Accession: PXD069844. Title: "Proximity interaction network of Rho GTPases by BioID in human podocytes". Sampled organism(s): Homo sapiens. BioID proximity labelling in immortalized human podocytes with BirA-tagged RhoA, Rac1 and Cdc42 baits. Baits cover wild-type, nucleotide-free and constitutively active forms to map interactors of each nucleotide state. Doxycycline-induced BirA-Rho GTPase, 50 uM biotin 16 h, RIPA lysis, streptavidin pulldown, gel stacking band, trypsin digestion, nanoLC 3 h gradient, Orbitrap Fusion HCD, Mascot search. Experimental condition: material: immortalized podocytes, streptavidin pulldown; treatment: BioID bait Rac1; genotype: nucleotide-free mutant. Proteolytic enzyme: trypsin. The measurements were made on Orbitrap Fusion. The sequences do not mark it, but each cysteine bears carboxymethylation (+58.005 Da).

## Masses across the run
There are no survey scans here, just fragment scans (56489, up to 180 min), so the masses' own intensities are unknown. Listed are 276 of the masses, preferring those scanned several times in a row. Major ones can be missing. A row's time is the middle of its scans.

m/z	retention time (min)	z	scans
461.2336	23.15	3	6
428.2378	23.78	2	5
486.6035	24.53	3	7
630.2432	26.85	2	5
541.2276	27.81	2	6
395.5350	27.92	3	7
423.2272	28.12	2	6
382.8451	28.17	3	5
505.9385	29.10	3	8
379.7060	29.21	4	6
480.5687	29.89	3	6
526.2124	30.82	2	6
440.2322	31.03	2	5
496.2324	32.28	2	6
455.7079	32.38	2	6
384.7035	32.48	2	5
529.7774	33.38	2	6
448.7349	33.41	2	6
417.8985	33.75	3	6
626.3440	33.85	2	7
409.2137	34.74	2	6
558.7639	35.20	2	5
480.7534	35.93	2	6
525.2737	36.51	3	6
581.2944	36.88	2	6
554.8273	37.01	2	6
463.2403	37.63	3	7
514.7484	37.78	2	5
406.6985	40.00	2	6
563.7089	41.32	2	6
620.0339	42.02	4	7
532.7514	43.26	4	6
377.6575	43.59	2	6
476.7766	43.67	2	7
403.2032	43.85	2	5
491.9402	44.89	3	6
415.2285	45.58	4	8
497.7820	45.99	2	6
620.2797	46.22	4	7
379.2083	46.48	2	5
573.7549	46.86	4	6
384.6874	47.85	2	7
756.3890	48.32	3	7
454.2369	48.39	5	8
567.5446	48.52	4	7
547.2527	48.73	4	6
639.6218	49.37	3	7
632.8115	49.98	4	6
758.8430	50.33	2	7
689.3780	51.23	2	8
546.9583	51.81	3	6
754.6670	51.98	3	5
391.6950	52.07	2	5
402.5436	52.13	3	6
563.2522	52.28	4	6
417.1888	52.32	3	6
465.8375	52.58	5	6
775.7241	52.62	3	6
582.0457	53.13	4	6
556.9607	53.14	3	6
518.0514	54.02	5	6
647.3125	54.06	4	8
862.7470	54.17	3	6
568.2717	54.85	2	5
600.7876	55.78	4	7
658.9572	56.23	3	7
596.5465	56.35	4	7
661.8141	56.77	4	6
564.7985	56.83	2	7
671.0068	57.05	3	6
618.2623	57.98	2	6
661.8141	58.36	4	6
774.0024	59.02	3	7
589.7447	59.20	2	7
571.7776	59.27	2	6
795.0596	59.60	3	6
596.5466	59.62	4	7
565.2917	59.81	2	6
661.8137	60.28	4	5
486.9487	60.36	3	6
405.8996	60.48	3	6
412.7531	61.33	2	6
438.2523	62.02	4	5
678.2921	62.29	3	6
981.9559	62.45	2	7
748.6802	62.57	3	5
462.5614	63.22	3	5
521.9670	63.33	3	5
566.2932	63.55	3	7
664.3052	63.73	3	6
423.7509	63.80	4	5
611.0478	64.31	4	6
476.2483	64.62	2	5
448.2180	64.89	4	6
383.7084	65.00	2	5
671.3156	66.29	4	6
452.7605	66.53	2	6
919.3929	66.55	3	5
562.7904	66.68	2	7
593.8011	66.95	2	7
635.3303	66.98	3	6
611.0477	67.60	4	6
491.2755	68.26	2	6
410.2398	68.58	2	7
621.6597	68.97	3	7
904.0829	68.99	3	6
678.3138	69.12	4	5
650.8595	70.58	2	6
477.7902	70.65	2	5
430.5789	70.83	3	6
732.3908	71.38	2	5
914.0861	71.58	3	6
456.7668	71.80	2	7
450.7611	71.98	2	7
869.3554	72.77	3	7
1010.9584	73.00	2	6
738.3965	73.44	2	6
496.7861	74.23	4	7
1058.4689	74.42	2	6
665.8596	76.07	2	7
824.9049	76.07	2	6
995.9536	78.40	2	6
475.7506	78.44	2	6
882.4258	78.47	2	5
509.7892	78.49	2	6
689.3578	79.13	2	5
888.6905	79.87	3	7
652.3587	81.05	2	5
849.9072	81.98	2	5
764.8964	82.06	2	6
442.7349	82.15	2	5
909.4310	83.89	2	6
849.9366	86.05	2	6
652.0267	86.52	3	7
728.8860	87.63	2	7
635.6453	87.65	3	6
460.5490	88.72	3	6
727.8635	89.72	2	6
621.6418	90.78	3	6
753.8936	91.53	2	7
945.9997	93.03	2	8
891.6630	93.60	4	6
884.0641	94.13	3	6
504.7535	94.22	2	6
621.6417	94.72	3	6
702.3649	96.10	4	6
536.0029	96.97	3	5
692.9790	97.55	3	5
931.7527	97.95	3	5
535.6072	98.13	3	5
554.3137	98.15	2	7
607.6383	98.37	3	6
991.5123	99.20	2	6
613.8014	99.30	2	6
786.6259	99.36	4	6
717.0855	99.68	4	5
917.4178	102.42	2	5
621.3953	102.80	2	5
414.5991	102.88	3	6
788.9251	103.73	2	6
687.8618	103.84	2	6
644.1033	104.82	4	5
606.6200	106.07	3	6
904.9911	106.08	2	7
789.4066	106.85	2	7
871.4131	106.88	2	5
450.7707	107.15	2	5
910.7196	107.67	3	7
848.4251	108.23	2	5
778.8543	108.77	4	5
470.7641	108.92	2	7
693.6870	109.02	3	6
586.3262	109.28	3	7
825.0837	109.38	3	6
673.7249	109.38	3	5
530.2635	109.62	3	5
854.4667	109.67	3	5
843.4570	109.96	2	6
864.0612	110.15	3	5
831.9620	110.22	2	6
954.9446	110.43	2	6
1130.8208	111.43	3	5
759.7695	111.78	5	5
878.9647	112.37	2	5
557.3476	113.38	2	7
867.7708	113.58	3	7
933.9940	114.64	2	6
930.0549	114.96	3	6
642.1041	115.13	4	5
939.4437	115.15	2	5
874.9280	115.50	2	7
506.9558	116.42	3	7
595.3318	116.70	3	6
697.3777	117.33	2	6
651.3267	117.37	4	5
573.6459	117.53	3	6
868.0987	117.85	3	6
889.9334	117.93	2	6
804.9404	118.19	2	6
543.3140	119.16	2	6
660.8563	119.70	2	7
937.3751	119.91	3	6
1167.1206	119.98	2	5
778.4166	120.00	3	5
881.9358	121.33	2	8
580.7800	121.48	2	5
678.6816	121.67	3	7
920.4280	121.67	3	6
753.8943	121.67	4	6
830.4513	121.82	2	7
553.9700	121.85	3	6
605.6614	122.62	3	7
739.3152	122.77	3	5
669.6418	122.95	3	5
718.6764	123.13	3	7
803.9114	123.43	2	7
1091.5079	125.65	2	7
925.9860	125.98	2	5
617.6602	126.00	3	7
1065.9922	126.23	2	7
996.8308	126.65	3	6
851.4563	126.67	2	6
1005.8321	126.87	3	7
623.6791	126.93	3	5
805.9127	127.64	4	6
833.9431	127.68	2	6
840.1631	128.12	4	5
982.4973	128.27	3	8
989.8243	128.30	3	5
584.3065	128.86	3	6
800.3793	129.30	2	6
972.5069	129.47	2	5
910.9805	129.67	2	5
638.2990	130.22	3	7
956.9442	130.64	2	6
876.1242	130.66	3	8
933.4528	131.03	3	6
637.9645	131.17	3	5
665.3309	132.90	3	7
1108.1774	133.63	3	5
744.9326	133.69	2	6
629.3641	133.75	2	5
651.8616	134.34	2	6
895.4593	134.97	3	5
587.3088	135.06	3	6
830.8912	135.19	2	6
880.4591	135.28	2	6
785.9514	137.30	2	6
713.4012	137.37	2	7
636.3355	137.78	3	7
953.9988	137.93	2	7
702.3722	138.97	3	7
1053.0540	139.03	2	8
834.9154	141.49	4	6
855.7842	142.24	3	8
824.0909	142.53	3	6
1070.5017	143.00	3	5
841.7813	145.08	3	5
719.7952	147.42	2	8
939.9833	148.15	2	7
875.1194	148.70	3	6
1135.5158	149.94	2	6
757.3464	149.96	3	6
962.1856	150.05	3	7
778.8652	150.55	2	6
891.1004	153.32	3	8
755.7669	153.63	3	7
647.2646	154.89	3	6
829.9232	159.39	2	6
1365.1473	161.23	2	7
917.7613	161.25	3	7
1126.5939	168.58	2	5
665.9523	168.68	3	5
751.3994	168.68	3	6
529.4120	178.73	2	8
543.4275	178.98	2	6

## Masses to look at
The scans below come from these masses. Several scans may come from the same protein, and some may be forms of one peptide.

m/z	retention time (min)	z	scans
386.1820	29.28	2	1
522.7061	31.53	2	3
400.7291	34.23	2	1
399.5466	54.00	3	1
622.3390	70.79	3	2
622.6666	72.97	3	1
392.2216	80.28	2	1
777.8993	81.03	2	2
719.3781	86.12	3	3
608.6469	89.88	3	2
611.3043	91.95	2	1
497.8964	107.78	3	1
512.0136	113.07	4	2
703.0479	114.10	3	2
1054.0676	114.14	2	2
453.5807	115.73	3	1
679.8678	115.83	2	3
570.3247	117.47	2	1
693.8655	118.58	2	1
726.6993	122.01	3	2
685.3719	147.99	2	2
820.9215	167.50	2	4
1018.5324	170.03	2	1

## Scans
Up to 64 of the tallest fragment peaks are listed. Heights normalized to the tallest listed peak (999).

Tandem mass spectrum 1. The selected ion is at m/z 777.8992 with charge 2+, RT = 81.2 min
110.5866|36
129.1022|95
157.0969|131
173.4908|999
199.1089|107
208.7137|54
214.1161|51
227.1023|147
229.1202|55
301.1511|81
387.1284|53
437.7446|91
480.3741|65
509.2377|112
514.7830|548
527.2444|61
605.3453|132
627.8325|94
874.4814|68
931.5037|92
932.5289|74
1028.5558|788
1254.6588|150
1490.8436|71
Shortlist:
* GVGSPEPGPTAPYLGR - high
Source protein: Palmitoyltransferase ZDHHC5 (ZDHHC5, Q9C0B5)
Assigned peaks:
605.3453  y5
874.4814  y8
437.7446  y8++
931.5037  y9
1028.5558  y10
514.7830  y10++
1254.6588  y12
627.8325  y12++
157.0969  b2
214.1161  b3
301.1511  b4
527.2444  b6
509.2377  b6-H2O
129.1022  a2
199.1089  internal-PT
227.1023  internal-PE

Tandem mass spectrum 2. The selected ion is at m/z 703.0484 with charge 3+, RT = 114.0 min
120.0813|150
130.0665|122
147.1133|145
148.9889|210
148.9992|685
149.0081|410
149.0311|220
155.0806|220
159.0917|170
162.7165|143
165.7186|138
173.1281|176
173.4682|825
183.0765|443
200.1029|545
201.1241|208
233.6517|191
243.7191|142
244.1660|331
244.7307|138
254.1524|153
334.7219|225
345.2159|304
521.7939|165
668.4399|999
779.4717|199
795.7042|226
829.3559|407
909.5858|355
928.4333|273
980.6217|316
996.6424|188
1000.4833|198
Shortlist:
* AQPGVSETEEVALQPLLTPK - high
Source protein: Palmitoyltransferase ZDHHC5 (ZDHHC5, Q9C0B5)
Assigned peaks:
147.1133  y1
244.1660  y2
345.2159  y3
668.4399  y6
334.7219  y6++
909.5858  y8
980.6217  y9
200.1029  b2
779.4717  y7-NH3
183.0765  b2-NH3
155.0806  internal-PG
254.1524  internal-PGV

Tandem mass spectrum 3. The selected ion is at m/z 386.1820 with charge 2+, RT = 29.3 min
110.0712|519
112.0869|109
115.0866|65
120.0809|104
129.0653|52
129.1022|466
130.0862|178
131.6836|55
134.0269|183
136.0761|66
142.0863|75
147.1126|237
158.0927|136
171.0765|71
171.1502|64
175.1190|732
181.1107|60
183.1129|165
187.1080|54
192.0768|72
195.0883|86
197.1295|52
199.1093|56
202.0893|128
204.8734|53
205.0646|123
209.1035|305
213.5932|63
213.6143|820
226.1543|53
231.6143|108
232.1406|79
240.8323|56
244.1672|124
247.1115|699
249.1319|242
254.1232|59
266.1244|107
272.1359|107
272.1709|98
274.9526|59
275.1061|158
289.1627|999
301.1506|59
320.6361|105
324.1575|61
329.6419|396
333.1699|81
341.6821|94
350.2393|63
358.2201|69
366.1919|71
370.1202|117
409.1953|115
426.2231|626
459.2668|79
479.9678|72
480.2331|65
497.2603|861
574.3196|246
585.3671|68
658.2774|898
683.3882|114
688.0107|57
Shortlist:
* LCAHGGR - very high
Source protein: Zinc finger CCCH-type antiviral protein 1 (ZC3HAV1, Q7Z2W4) (or a close relative)
Assigned peaks:
175.1190  y1
232.1406  y2
289.1627  y3
426.2231  y4
213.6143  y4++
497.2603  y5
249.1319  y5++
658.2774  y6
329.6419  y6++
275.1061  b2
158.0927  y1-NH3
272.1359  y3-NH3
409.1953  y4-NH3
480.2331  y5-NH3
247.1115  a2
181.1107  internal-AH-CO
195.0883  internal-HG
209.1035  internal-AH
266.1244  internal-AHG
370.1202  internal-CAH
110.0712  immonium H
112.0869  immonium R-NH3

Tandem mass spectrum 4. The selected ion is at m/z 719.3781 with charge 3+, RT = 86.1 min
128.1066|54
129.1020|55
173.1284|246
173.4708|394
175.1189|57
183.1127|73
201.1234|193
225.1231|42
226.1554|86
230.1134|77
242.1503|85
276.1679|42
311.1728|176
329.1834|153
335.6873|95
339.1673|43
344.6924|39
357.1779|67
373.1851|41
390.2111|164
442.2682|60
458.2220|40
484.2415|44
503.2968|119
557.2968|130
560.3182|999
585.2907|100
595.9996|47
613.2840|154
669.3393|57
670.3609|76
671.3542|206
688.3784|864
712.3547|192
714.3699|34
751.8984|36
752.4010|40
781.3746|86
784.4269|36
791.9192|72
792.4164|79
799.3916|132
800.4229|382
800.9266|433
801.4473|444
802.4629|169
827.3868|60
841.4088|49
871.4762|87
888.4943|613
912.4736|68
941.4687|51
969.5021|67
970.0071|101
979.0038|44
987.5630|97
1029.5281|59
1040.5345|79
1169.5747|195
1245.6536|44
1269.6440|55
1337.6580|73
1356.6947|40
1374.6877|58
Shortlist:
* VTQLDPKEEEVSLQGINTR - very high
Source protein: Actin-binding protein WASF2 (WASF2, Q9Y6W5)
Assigned peaks:
175.1189  y1
276.1679  y2
390.2111  y3
503.2968  y4
560.3182  y5
688.3784  y6
344.6924  y6++
888.4943  y8
987.5630  y9
1245.6536  y11
1374.6877  y12
751.8984  y13++
800.4229  y14++
201.1234  b2
329.1834  b3
442.2682  b4
557.2968  b5
1040.5345  b9
1169.5747  b10
585.2907  b10++
373.1851  y3-NH3
670.3609  y6-H2O
671.3542  y6-NH3
335.6873  y6-H2O++
969.5021  y17-H2O++
183.1127  b2-H2O
311.1728  b3-H2O
1337.6580  b12-H2O
669.3393  b12-H2O++
173.1284  a2
226.1554  internal-PK
230.1134  internal-TQ
242.1503  internal-QL
357.1779  internal-QLD
484.2415  internal-PKEE
613.2840  internal-PKEEE
712.3547  internal-PKEEEV
752.4010  y13++ isotope
800.9266  y14++ isotope
970.0071  y17-H2O++ isotope

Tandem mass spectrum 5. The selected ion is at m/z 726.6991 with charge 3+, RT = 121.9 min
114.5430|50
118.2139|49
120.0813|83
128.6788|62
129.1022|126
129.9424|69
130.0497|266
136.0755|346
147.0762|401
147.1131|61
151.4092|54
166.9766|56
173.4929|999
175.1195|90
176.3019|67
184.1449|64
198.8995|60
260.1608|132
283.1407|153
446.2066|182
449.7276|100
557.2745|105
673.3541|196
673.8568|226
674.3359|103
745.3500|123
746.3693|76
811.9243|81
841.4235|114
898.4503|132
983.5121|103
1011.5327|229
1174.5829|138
Shortlist:
* GRLDN(+0.98)GQVGLYPANYVEAIQ - high
Source protein: Protein kinase C and casein kinase substrate in neurons protein 2 (PACSIN2, Q9UNF0)
Assigned peaks:
147.0762  y1
260.1608  y2
557.2745  b5
841.4235  b8
898.4503  b9
449.7276  b9++
1011.5327  b10
1174.5829  b11
130.0497  y1-NH3
283.1407  internal-PAN
446.2066  internal-YPAN
136.0755  immonium Y

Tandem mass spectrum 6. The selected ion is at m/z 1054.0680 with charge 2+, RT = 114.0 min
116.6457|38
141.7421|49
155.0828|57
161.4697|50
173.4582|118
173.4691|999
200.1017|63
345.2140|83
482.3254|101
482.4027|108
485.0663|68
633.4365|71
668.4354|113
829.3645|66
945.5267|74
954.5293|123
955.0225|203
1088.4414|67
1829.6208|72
The same neutral mass as scan 2, at another charge and at about the same time. The peaks in common include scan 2's b2, y3 and y6.
Shortlist:
* AQPGVSETEEVALQPLLTPK - low
Source protein: Palmitoyltransferase ZDHHC5 (ZDHHC5, Q9C0B5), if the peptide is right
Assigned peaks:
345.2140  y3
668.4354  y6
954.5293  y18++
200.1017  b2
945.5267  y18-H2O++
955.0225  y18++ isotope

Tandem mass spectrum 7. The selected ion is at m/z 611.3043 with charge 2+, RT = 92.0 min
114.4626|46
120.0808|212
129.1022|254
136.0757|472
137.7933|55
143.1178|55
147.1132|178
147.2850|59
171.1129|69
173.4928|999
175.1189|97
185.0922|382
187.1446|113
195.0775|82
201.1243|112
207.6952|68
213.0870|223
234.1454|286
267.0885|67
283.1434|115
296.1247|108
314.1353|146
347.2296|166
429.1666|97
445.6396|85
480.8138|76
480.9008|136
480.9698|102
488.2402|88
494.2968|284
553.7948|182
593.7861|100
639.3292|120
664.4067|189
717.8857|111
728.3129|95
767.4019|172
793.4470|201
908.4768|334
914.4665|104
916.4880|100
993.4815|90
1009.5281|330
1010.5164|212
Shortlist:
* DPTDEGIFISK - very high
Source protein: Protein scribble homolog (SCRIB, Q14160)
Assigned peaks:
147.1132  y1
234.1454  y2
347.2296  y3
494.2968  y4
664.4067  y6
793.4470  y7
908.4768  y8
1009.5281  y9
553.7948  y10++
213.0870  b2
314.1353  b3
429.1666  b4
728.3129  b7
129.1022  y1-H2O
195.0775  b2-H2O
296.1247  b3-H2O
185.0922  a2
143.1178  internal-GI-CO
171.1129  internal-GI
201.1243  internal-IS
120.0808  immonium F

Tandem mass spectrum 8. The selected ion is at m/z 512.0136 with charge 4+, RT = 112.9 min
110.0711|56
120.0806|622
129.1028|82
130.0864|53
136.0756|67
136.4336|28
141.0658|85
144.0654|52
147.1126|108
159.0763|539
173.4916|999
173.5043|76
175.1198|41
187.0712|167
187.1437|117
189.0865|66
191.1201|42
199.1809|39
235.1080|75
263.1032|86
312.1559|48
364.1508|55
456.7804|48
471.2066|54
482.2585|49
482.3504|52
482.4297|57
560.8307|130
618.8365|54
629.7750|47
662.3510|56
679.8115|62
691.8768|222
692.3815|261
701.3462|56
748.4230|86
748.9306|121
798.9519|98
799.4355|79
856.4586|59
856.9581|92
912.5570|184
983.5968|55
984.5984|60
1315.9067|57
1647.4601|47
Shortlist:
* DAFDTLFDHAPDKLNVVK - very high
Source protein: Alpha-parvin (PARVA, Q9NVD7)
Assigned peaks:
147.1126  y1
912.5570  y8
456.7804  y8++
983.5968  y9
560.8307  y10++
691.8768  y12++
748.4230  y13++
798.9519  y14++
856.4586  y15++
187.0712  b2
129.1028  y1-H2O
130.0864  y1-NH3
159.0763  a2
235.1080  internal-FD-CO
263.1032  internal-FD
364.1508  internal-FDT
110.0711  immonium H
120.0806  immonium F
692.3815  y12++ isotope
748.9306  y13++ isotope
856.9581  y15++ isotope
984.5984  y9 isotope

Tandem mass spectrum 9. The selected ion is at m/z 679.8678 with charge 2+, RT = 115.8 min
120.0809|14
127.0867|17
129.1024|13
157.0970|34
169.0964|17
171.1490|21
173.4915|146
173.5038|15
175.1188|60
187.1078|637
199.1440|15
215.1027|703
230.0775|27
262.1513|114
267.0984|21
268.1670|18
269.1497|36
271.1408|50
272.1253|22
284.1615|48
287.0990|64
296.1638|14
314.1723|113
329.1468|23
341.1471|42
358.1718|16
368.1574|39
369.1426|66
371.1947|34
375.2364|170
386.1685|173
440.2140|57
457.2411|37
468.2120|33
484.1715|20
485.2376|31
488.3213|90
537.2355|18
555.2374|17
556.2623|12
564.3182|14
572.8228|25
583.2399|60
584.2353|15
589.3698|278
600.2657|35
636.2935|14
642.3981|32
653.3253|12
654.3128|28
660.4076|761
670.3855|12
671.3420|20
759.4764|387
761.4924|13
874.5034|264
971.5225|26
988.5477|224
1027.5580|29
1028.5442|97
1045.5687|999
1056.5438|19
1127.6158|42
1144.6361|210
Shortlist:
* DVVGNDVATILSR - very high
Source protein: Actin-binding protein WASF2 (WASF2, Q9Y6W5)
Assigned peaks:
175.1188  y1
262.1513  y2
375.2364  y3
488.3213  y4
589.3698  y5
660.4076  y6
759.4764  y7
874.5034  y8
988.5477  y9
1045.5687  y10
1144.6361  y11
572.8228  y11++
215.1027  b2
314.1723  b3
371.1947  b4
485.2376  b5
600.2657  b6
642.3981  y6-H2O
971.5225  y9-NH3
1027.5580  y10-H2O
1028.5442  y10-NH3
1127.6158  y11-NH3
296.1638  b3-H2O
468.2120  b5-NH3
583.2399  b6-NH3
187.1078  a2
457.2411  a5
129.1024  internal-VG-CO
157.0970  internal-VG
171.1490  internal-VV-CO
199.1440  internal-VV
230.0775  internal-ND
271.1408  internal-VGN
287.0990  internal-GND
329.1468  internal-NDV
386.1685  internal-VGND

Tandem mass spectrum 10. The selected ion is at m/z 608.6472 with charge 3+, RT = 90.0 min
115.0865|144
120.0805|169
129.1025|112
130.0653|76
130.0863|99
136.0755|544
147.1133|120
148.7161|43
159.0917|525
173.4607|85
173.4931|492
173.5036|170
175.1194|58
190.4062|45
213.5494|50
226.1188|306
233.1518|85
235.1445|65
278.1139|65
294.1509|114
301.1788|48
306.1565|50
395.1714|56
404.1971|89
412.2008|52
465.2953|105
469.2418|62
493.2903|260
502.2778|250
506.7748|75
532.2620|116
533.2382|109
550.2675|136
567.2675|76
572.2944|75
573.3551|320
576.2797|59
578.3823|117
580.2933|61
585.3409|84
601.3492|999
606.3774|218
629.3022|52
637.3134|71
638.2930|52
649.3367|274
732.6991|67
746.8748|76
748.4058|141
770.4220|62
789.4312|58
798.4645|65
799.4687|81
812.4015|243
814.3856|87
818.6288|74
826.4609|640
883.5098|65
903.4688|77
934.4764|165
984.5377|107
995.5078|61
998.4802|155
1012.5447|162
Shortlist:
* RPTFVPQWYVQQM(+15.99)K - very high
Source protein: Zinc finger CCCH-type antiviral protein 1 (ZC3HAV1, Q7Z2W4)
Assigned peaks:
147.1133  y1
294.1509  y2
550.2675  y4
649.3367  y5
812.4015  y6
998.4802  y7
502.2778  b4
601.3492  b5
301.1788  b5++
826.4609  b7
1012.5447  b8
506.7748  b8++
129.1025  y1-H2O
130.0863  y1-NH3
404.1971  y3-H2O
533.2382  y4-NH3
585.3409  y5-CH4SO
748.4058  y6-CH4SO
934.4764  y7-CH4SO
995.5078  b8-NH3
573.3551  a5
798.4645  a7
226.1188  internal-PQ
412.2008  internal-PQW
120.0805  immonium F
136.0755  immonium Y
159.0917  immonium W

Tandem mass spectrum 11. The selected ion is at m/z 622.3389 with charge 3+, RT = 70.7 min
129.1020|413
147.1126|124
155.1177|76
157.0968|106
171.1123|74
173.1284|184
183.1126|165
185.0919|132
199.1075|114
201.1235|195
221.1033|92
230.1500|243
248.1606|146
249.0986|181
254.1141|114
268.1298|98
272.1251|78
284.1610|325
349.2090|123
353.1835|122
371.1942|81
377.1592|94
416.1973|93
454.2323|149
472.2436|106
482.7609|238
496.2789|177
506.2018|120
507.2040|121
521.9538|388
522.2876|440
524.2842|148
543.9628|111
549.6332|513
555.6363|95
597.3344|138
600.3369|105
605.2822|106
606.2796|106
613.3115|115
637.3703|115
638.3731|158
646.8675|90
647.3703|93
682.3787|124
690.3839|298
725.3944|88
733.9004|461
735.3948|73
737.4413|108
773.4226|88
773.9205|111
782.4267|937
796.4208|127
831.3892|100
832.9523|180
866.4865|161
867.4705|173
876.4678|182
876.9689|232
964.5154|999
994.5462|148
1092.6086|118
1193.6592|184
Shortlist:
* LSTPSSVTKPANSVFTTK - very high
Source protein: Zinc finger CCCH-type antiviral protein 1 (ZC3HAV1, Q7Z2W4)
Assigned peaks:
147.1126  y1
248.1606  y2
349.2090  y3
496.2789  y4
682.3787  y6
796.4208  y7
867.4705  y8
964.5154  y9
482.7609  y9++
1092.6086  y10
1193.6592  y11
597.3344  y11++
646.8675  y12++
690.3839  y13++
733.9004  y14++
782.4267  y15++
521.9538  y15+++
832.9523  y16++
555.6363  y16+++
876.4678  y17++
201.1235  b2
129.1020  y1-H2O
230.1500  y2-H2O
725.3944  y14-NH3++
773.4226  y15-H2O++
773.9205  y15-NH3++
183.1126  b2-H2O
284.1610  b3-H2O
173.1284  a2
157.0968  internal-PS-CO
171.1123  internal-TP-CO
185.0919  internal-PS
199.1075  internal-TP
254.1141  internal-PSS-H2O
272.1251  internal-PSS
371.1942  internal-PSSV
472.2436  internal-PSSVT
600.3369  internal-PSSVTK
522.2876  y15+++ isotope
647.3703  y12++ isotope
876.9689  y17++ isotope

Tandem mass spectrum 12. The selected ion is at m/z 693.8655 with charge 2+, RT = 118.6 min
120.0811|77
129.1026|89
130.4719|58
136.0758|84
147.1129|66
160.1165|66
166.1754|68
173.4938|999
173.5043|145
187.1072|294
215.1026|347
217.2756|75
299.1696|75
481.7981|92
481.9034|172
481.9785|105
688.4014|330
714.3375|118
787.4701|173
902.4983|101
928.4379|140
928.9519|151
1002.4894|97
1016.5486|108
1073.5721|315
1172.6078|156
Against scan 9, the neutral mass is about 28.00 Da heavier. Recurring here: scan 9's b2. Shifted by that mass: scan 9's y6 to 688.4014, y7 to 787.4701, y8 to 902.4983, y9 to 1016.5486, y10 to 1073.5721.
Shortlist:
* DVVGNDVATILS(+27.99)R - moderate
* DVVGNDVAT(+27.99)ILSR - very low
Source protein: Actin-binding protein WASF2 (WASF2, Q9Y6W5)
Assigned peaks for the first candidate:
688.4014  y6
787.4701  y7
902.4983  y8
1016.5486  y9
1073.5721  y10
1172.6078  y11
215.1026  b2
187.1072  a2

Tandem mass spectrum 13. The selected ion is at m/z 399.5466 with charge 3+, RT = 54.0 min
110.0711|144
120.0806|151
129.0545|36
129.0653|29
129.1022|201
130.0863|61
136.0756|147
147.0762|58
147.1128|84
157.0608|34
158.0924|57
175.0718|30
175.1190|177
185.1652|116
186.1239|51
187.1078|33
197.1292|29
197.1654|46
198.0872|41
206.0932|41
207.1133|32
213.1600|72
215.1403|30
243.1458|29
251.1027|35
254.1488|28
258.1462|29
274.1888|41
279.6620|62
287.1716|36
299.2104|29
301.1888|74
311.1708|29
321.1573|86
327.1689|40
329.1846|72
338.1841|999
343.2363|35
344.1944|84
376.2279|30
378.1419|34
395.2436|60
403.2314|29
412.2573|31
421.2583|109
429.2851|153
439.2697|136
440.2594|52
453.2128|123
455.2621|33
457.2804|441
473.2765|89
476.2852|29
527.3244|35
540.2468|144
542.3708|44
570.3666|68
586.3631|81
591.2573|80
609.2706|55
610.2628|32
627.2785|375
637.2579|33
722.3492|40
Shortlist:
* KGTGLLSSDYR - very high
Source protein: Zinc finger CCCH-type antiviral protein 1 (ZC3HAV1, Q7Z2W4)
Assigned peaks:
175.1190  y1
338.1841  y2
453.2128  y3
540.2468  y4
627.2785  y5
186.1239  b2
287.1716  b3
344.1944  b4
457.2804  b5
570.3666  b6
158.0924  y1-NH3
321.1573  y2-NH3
609.2706  y5-H2O
722.3492  y6-H2O
327.1689  b4-NH3
439.2697  b5-H2O
440.2594  b5-NH3
429.2851  a5
542.3708  a6
147.0762  internal-SS-CO
157.0608  internal-SS-H2O
175.0718  internal-SS
329.1846  internal-GTGL
136.0756  immonium Y

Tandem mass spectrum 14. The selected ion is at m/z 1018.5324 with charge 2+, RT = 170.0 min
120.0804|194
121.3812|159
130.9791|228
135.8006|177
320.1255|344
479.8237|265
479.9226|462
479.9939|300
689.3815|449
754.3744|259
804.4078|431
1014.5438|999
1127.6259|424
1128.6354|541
Shortlist:
* FDGIFESLLPIN(+0.98)GLLSGDK - high
Source protein: Epidermal growth factor receptor substrate 15-like 1 (EPS15L1, Q9UBC2)
Assigned peaks:
689.3815  y7
804.4078  y8
1014.5438  y10
1127.6259  y11
320.1255  b3
120.0804  immonium F
1128.6354  y11 isotope

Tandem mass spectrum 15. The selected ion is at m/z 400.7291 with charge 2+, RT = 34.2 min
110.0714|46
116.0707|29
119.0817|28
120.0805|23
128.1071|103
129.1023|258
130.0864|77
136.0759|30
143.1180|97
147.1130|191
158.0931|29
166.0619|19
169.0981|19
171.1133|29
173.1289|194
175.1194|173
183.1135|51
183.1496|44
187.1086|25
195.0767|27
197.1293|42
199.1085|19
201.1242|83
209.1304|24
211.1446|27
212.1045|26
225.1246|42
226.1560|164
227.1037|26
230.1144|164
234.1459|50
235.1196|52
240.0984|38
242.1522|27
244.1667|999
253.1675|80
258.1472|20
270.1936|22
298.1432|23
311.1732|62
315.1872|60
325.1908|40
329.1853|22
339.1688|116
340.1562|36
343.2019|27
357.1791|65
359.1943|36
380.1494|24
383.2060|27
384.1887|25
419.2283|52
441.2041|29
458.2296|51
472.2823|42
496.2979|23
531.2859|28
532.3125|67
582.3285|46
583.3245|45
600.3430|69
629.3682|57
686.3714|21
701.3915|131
Shortlist:
* VTQLDPK - very high
Source protein: Actin-binding protein WASF2 (WASF2, Q9Y6W5) (or a close relative)
Assigned peaks:
147.1130  y1
244.1667  y2
359.1943  y3
472.2823  y4
600.3430  y5
701.3915  y6
201.1242  b2
329.1853  b3
129.1023  y1-H2O
130.0864  y1-NH3
226.1560  y2-H2O
582.3285  y5-H2O
583.3245  y5-NH3
183.1135  b2-H2O
311.1732  b3-H2O
173.1289  a2
212.1045  internal-TQ-H2O
230.1144  internal-TQ
242.1522  internal-QL
325.1908  internal-TQL-H2O
343.2019  internal-TQL
357.1791  internal-QLD
458.2296  internal-TQLD

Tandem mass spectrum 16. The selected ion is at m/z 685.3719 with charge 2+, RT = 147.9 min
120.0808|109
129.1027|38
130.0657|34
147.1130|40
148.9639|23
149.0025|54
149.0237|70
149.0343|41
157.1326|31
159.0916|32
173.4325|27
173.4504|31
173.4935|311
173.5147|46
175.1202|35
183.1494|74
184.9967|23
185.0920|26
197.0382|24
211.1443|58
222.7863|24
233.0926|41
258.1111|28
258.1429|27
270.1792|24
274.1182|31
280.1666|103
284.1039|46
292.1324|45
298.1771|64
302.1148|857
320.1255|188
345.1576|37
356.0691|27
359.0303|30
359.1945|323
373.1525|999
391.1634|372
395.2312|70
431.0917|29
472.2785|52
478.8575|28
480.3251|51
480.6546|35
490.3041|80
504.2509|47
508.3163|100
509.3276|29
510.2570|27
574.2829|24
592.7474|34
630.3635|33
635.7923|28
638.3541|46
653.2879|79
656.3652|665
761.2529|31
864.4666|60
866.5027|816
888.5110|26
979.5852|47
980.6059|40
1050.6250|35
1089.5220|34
Shortlist:
* (+27.99)-FGSAIPIPSLPDK - high
Source protein: Sorting nexin-9 (SNX9, Q9Y5X1)
Assigned peaks:
147.1130  y1
359.1945  y3
472.2785  y4
656.3652  y6
866.5027  y8
979.5852  y9
1050.6250  y10
233.0926  b2
320.1255  b3
391.1634  b4
504.2509  b5
129.1027  y1-H2O
638.3541  y6-H2O
302.1148  b3-H2O
373.1525  b4-H2O
292.1324  a3
183.1494  internal-IP-CO
185.0920  internal-PS
211.1443  internal-IP
280.1666  internal-IPS-H2O
298.1771  internal-IPS
395.2312  internal-PIPS
508.3163  internal-PIPSL
510.2570  internal-PSLPD
120.0808  immonium F

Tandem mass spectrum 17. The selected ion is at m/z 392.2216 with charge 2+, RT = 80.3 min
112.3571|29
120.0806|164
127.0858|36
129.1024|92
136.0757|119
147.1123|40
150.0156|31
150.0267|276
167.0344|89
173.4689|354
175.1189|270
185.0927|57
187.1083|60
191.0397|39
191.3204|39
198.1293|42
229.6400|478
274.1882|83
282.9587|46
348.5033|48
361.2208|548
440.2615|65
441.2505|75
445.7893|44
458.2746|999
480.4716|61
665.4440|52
Shortlist:
* (-17.03)-QTLPSVR - very high
Source protein: Actin-binding protein WASF2 (WASF2, Q9Y6W5)
Assigned peaks:
175.1189  y1
274.1882  y2
361.2208  y3
458.2746  y4
229.6400  y4++
440.2615  y4-H2O
441.2505  y4-NH3
185.0927  a2
187.1083  internal-SV

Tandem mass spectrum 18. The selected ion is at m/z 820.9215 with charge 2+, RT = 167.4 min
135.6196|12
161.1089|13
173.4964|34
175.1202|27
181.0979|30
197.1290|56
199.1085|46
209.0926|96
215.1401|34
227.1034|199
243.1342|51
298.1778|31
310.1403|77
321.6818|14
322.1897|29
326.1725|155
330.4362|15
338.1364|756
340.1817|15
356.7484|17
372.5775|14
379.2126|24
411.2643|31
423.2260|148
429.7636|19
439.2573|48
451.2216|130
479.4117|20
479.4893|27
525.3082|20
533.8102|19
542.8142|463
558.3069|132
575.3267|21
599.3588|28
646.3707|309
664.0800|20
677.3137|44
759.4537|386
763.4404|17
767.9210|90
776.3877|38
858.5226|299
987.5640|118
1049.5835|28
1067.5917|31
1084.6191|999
Shortlist: unassigned

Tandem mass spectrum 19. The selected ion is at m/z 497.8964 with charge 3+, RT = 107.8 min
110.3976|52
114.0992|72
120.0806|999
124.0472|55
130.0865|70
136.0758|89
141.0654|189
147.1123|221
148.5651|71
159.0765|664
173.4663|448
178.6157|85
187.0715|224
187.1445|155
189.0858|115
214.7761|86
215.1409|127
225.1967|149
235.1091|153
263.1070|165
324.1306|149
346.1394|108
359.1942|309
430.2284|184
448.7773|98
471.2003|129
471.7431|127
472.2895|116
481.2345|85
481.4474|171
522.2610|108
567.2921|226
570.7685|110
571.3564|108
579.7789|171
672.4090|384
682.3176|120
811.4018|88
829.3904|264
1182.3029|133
Compared with scan 8, the neutral mass is about 553.36 Da lighter. Shared peaks include that scan's b2 and y1. Shifted by that mass, divided by the ion's charge: scan 8's y8 to 359.1942 (y3 here), y9 to 430.2284 (y4 here), y13++ to 471.7431 (y8++ here), y14++ to 522.2610 (y9++ here), y15++ to 579.7789 (y10++ here).
Shortlist:
* DAFDTLFDHAPDK - very high
Source protein: Alpha-parvin (PARVA, Q9NVD7) (or a close relative)
Assigned peaks:
147.1123  y1
359.1942  y3
430.2284  y4
567.2921  y5
682.3176  y6
829.3904  y7
471.7431  y8++
522.2610  y9++
579.7789  y10++
187.0715  b2
130.0865  y1-NH3
570.7685  y10-H2O++
159.0765  a2
187.1445  internal-TL-CO
215.1409  internal-TL
324.1306  internal-DHA
471.2003  internal-FDHA
120.0806  immonium F

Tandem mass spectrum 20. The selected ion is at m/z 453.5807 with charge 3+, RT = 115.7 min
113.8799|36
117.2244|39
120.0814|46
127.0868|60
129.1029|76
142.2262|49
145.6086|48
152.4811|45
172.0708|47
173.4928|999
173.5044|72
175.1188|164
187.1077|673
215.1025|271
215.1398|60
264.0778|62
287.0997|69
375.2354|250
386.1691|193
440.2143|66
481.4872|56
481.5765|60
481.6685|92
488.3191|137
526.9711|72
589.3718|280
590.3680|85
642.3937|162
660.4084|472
Same neutral mass as scan 9, at another charge and at about the same time. The peaks in common include that scan's b2, y1, y3, y4, y5 and y6.
Shortlist:
* DVVGNDVATILSR - very high
Source protein: Actin-binding protein WASF2 (WASF2, Q9Y6W5)
Assigned peaks:
175.1188  y1
375.2354  y3
488.3191  y4
589.3718  y5
660.4084  y6
215.1025  b2
642.3937  y6-H2O
187.1077  a2
172.0708  internal-GN
215.1398  internal-TI
287.0997  internal-GND
386.1691  internal-VGND

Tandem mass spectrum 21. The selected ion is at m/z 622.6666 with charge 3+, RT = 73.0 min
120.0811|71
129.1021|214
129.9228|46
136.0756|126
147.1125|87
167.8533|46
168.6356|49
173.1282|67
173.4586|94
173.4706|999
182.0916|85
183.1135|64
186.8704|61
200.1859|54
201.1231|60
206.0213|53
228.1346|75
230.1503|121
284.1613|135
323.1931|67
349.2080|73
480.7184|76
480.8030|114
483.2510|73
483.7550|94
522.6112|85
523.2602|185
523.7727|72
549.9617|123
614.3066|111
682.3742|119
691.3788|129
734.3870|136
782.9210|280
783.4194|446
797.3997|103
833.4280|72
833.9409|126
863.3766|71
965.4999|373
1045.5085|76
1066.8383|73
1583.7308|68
Relative to scan 11, the neutral mass is about 0.98 Da heavier. Recurring here: that scan's b2, y1, y3 and y6. Shifted by that mass, divided by the ion's charge: that scan's y7 to 797.3997, y9 to 965.4999, y9++ to 483.2510, y14++ to 734.3870, y15++ to 782.9210.
Shortlist:
* LSTPSSVTKPAN(+0.98)SVFTTK - high
Source protein: Zinc finger CCCH-type antiviral protein 1 (ZC3HAV1, Q7Z2W4)
Assigned peaks:
147.1125  y1
349.2080  y3
682.3742  y6
797.3997  y7
965.4999  y9
483.2510  y9++
734.3870  y14++
782.9210  y15++
833.4280  y16++
201.1231  b2
129.1021  y1-H2O
230.1503  y2-H2O
183.1135  b2-H2O
284.1613  b3-H2O
173.1282  a2
120.0811  immonium F
783.4194  y15++ isotope

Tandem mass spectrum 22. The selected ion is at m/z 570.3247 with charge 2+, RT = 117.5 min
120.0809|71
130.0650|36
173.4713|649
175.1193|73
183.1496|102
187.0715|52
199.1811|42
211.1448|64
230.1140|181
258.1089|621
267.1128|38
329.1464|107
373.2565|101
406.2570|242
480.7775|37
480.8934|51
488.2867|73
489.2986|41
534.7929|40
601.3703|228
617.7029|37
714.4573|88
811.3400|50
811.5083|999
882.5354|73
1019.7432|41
Shortlist:
* (+27.99)-TGAAPIIDVVR - moderate
* T(+27.99)GAAPIIDVVR - very low
Source protein: Large ribosomal subunit protein uL15 (RPL27A, P46776)
Assigned peaks for the first candidate:
175.1193  y1
373.2565  y3
488.2867  y4
601.3703  y5
714.4573  y6
811.5083  y7
406.2570  y7++
882.5354  y8
187.0715  b2
258.1089  b3
329.1464  b4
230.1140  a3
183.1496  internal-PI-CO
211.1448  internal-PI

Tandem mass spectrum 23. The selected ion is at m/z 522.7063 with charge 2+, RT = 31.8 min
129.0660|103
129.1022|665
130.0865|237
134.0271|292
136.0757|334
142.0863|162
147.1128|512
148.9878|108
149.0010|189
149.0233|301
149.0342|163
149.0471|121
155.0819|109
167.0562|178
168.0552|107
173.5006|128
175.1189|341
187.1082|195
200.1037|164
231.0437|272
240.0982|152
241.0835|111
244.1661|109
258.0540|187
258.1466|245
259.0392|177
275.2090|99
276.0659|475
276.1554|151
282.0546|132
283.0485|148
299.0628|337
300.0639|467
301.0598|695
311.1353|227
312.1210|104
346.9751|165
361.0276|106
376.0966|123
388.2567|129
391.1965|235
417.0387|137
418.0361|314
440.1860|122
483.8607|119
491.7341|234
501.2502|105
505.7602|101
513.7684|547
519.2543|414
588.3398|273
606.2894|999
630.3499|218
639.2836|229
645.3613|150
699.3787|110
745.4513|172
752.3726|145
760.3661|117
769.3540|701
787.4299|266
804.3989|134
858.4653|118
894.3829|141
Shortlist:
* CNYSQSER - very high
Source protein: Zinc finger CCCH-type antiviral protein 1 (ZC3HAV1, Q7Z2W4)
Assigned peaks:
175.1189  y1
391.1965  y3
519.2543  y4
606.2894  y5
769.3540  y6
276.0659  b2
501.2502  y4-H2O
258.0540  b2-H2O
259.0392  b2-NH3
134.0271  a1
136.0757  immonium Y

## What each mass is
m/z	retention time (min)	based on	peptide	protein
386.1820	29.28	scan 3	LCAHGGR	ZC3HAV1 (or a close relative)
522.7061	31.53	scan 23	CNYSQSER	ZC3HAV1
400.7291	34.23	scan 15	VTQLDPK	WASF2 (or a close relative)
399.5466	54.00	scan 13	KGTGLLSSDYR	ZC3HAV1
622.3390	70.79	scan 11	LSTPSSVTKPANSVFTTK	ZC3HAV1
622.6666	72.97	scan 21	LSTPSSVTKPAN(+0.98)SVFTTK	ZC3HAV1
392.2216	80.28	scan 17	(-17.03)-QTLPSVR	WASF2
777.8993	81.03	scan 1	GVGSPEPGPTAPYLGR	ZDHHC5
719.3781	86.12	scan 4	VTQLDPKEEEVSLQGINTR	WASF2
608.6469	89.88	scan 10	RPTFVPQWYVQQM(+15.99)K	ZC3HAV1
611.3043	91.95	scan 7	DPTDEGIFISK	SCRIB
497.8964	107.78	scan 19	DAFDTLFDHAPDK	PARVA (or a close relative)
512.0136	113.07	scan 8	DAFDTLFDHAPDKLNVVK	PARVA
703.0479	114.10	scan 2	AQPGVSETEEVALQPLLTPK	ZDHHC5
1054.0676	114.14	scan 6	AQPGVSETEEVALQPLLTPK (uncertain)	ZDHHC5, if the peptide is right
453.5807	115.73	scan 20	DVVGNDVATILSR	WASF2
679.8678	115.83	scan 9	DVVGNDVATILSR	WASF2
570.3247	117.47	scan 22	(+27.99)-TGAAPIIDVVR (site uncertain)	RPL27A
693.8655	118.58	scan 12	DVVGNDVATILS(+27.99)R (site uncertain)	WASF2
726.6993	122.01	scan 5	GRLDN(+0.98)GQVGLYPANYVEAIQ	PACSIN2
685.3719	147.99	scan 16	(+27.99)-FGSAIPIPSLPDK	SNX9
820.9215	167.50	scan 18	not assigned	-
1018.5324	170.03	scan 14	FDGIFESLLPIN(+0.98)GLLSGDK	EPS15L1

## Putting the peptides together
- Scans 1 and 2: 2 peptides of Palmitoyltransferase ZDHHC5 (ZDHHC5, Q9C0B5). These scans cover residues 618-633 and 642-661 of its 715 residues. Scan 6 may belong here too.
- Scans 3, 10, 11, 13, 21 and 23: 5 peptides of Zinc finger CCCH-type antiviral protein 1 (ZC3HAV1, Q7Z2W4). These scans cover residues 14-20, 96-103, 401-411, 589-606 and 682-695 of its 902 residues. 1 of the peptides could also come from a close relative.
- Scans 4, 9, 12, 15, 17 and 20: 4 peptides of Actin-binding protein WASF2 (WASF2, Q9Y6W5). These scans cover residues 16-22, 79-97 and 463-475 of its 498 residues. 1 of the peptides could also come from a close relative.
- Scans 8 and 19: 2 peptides of Alpha-parvin (PARVA, Q9NVD7). These scans cover residues 248-265 of its 372 residues. 1 of the peptides could also come from a close relative.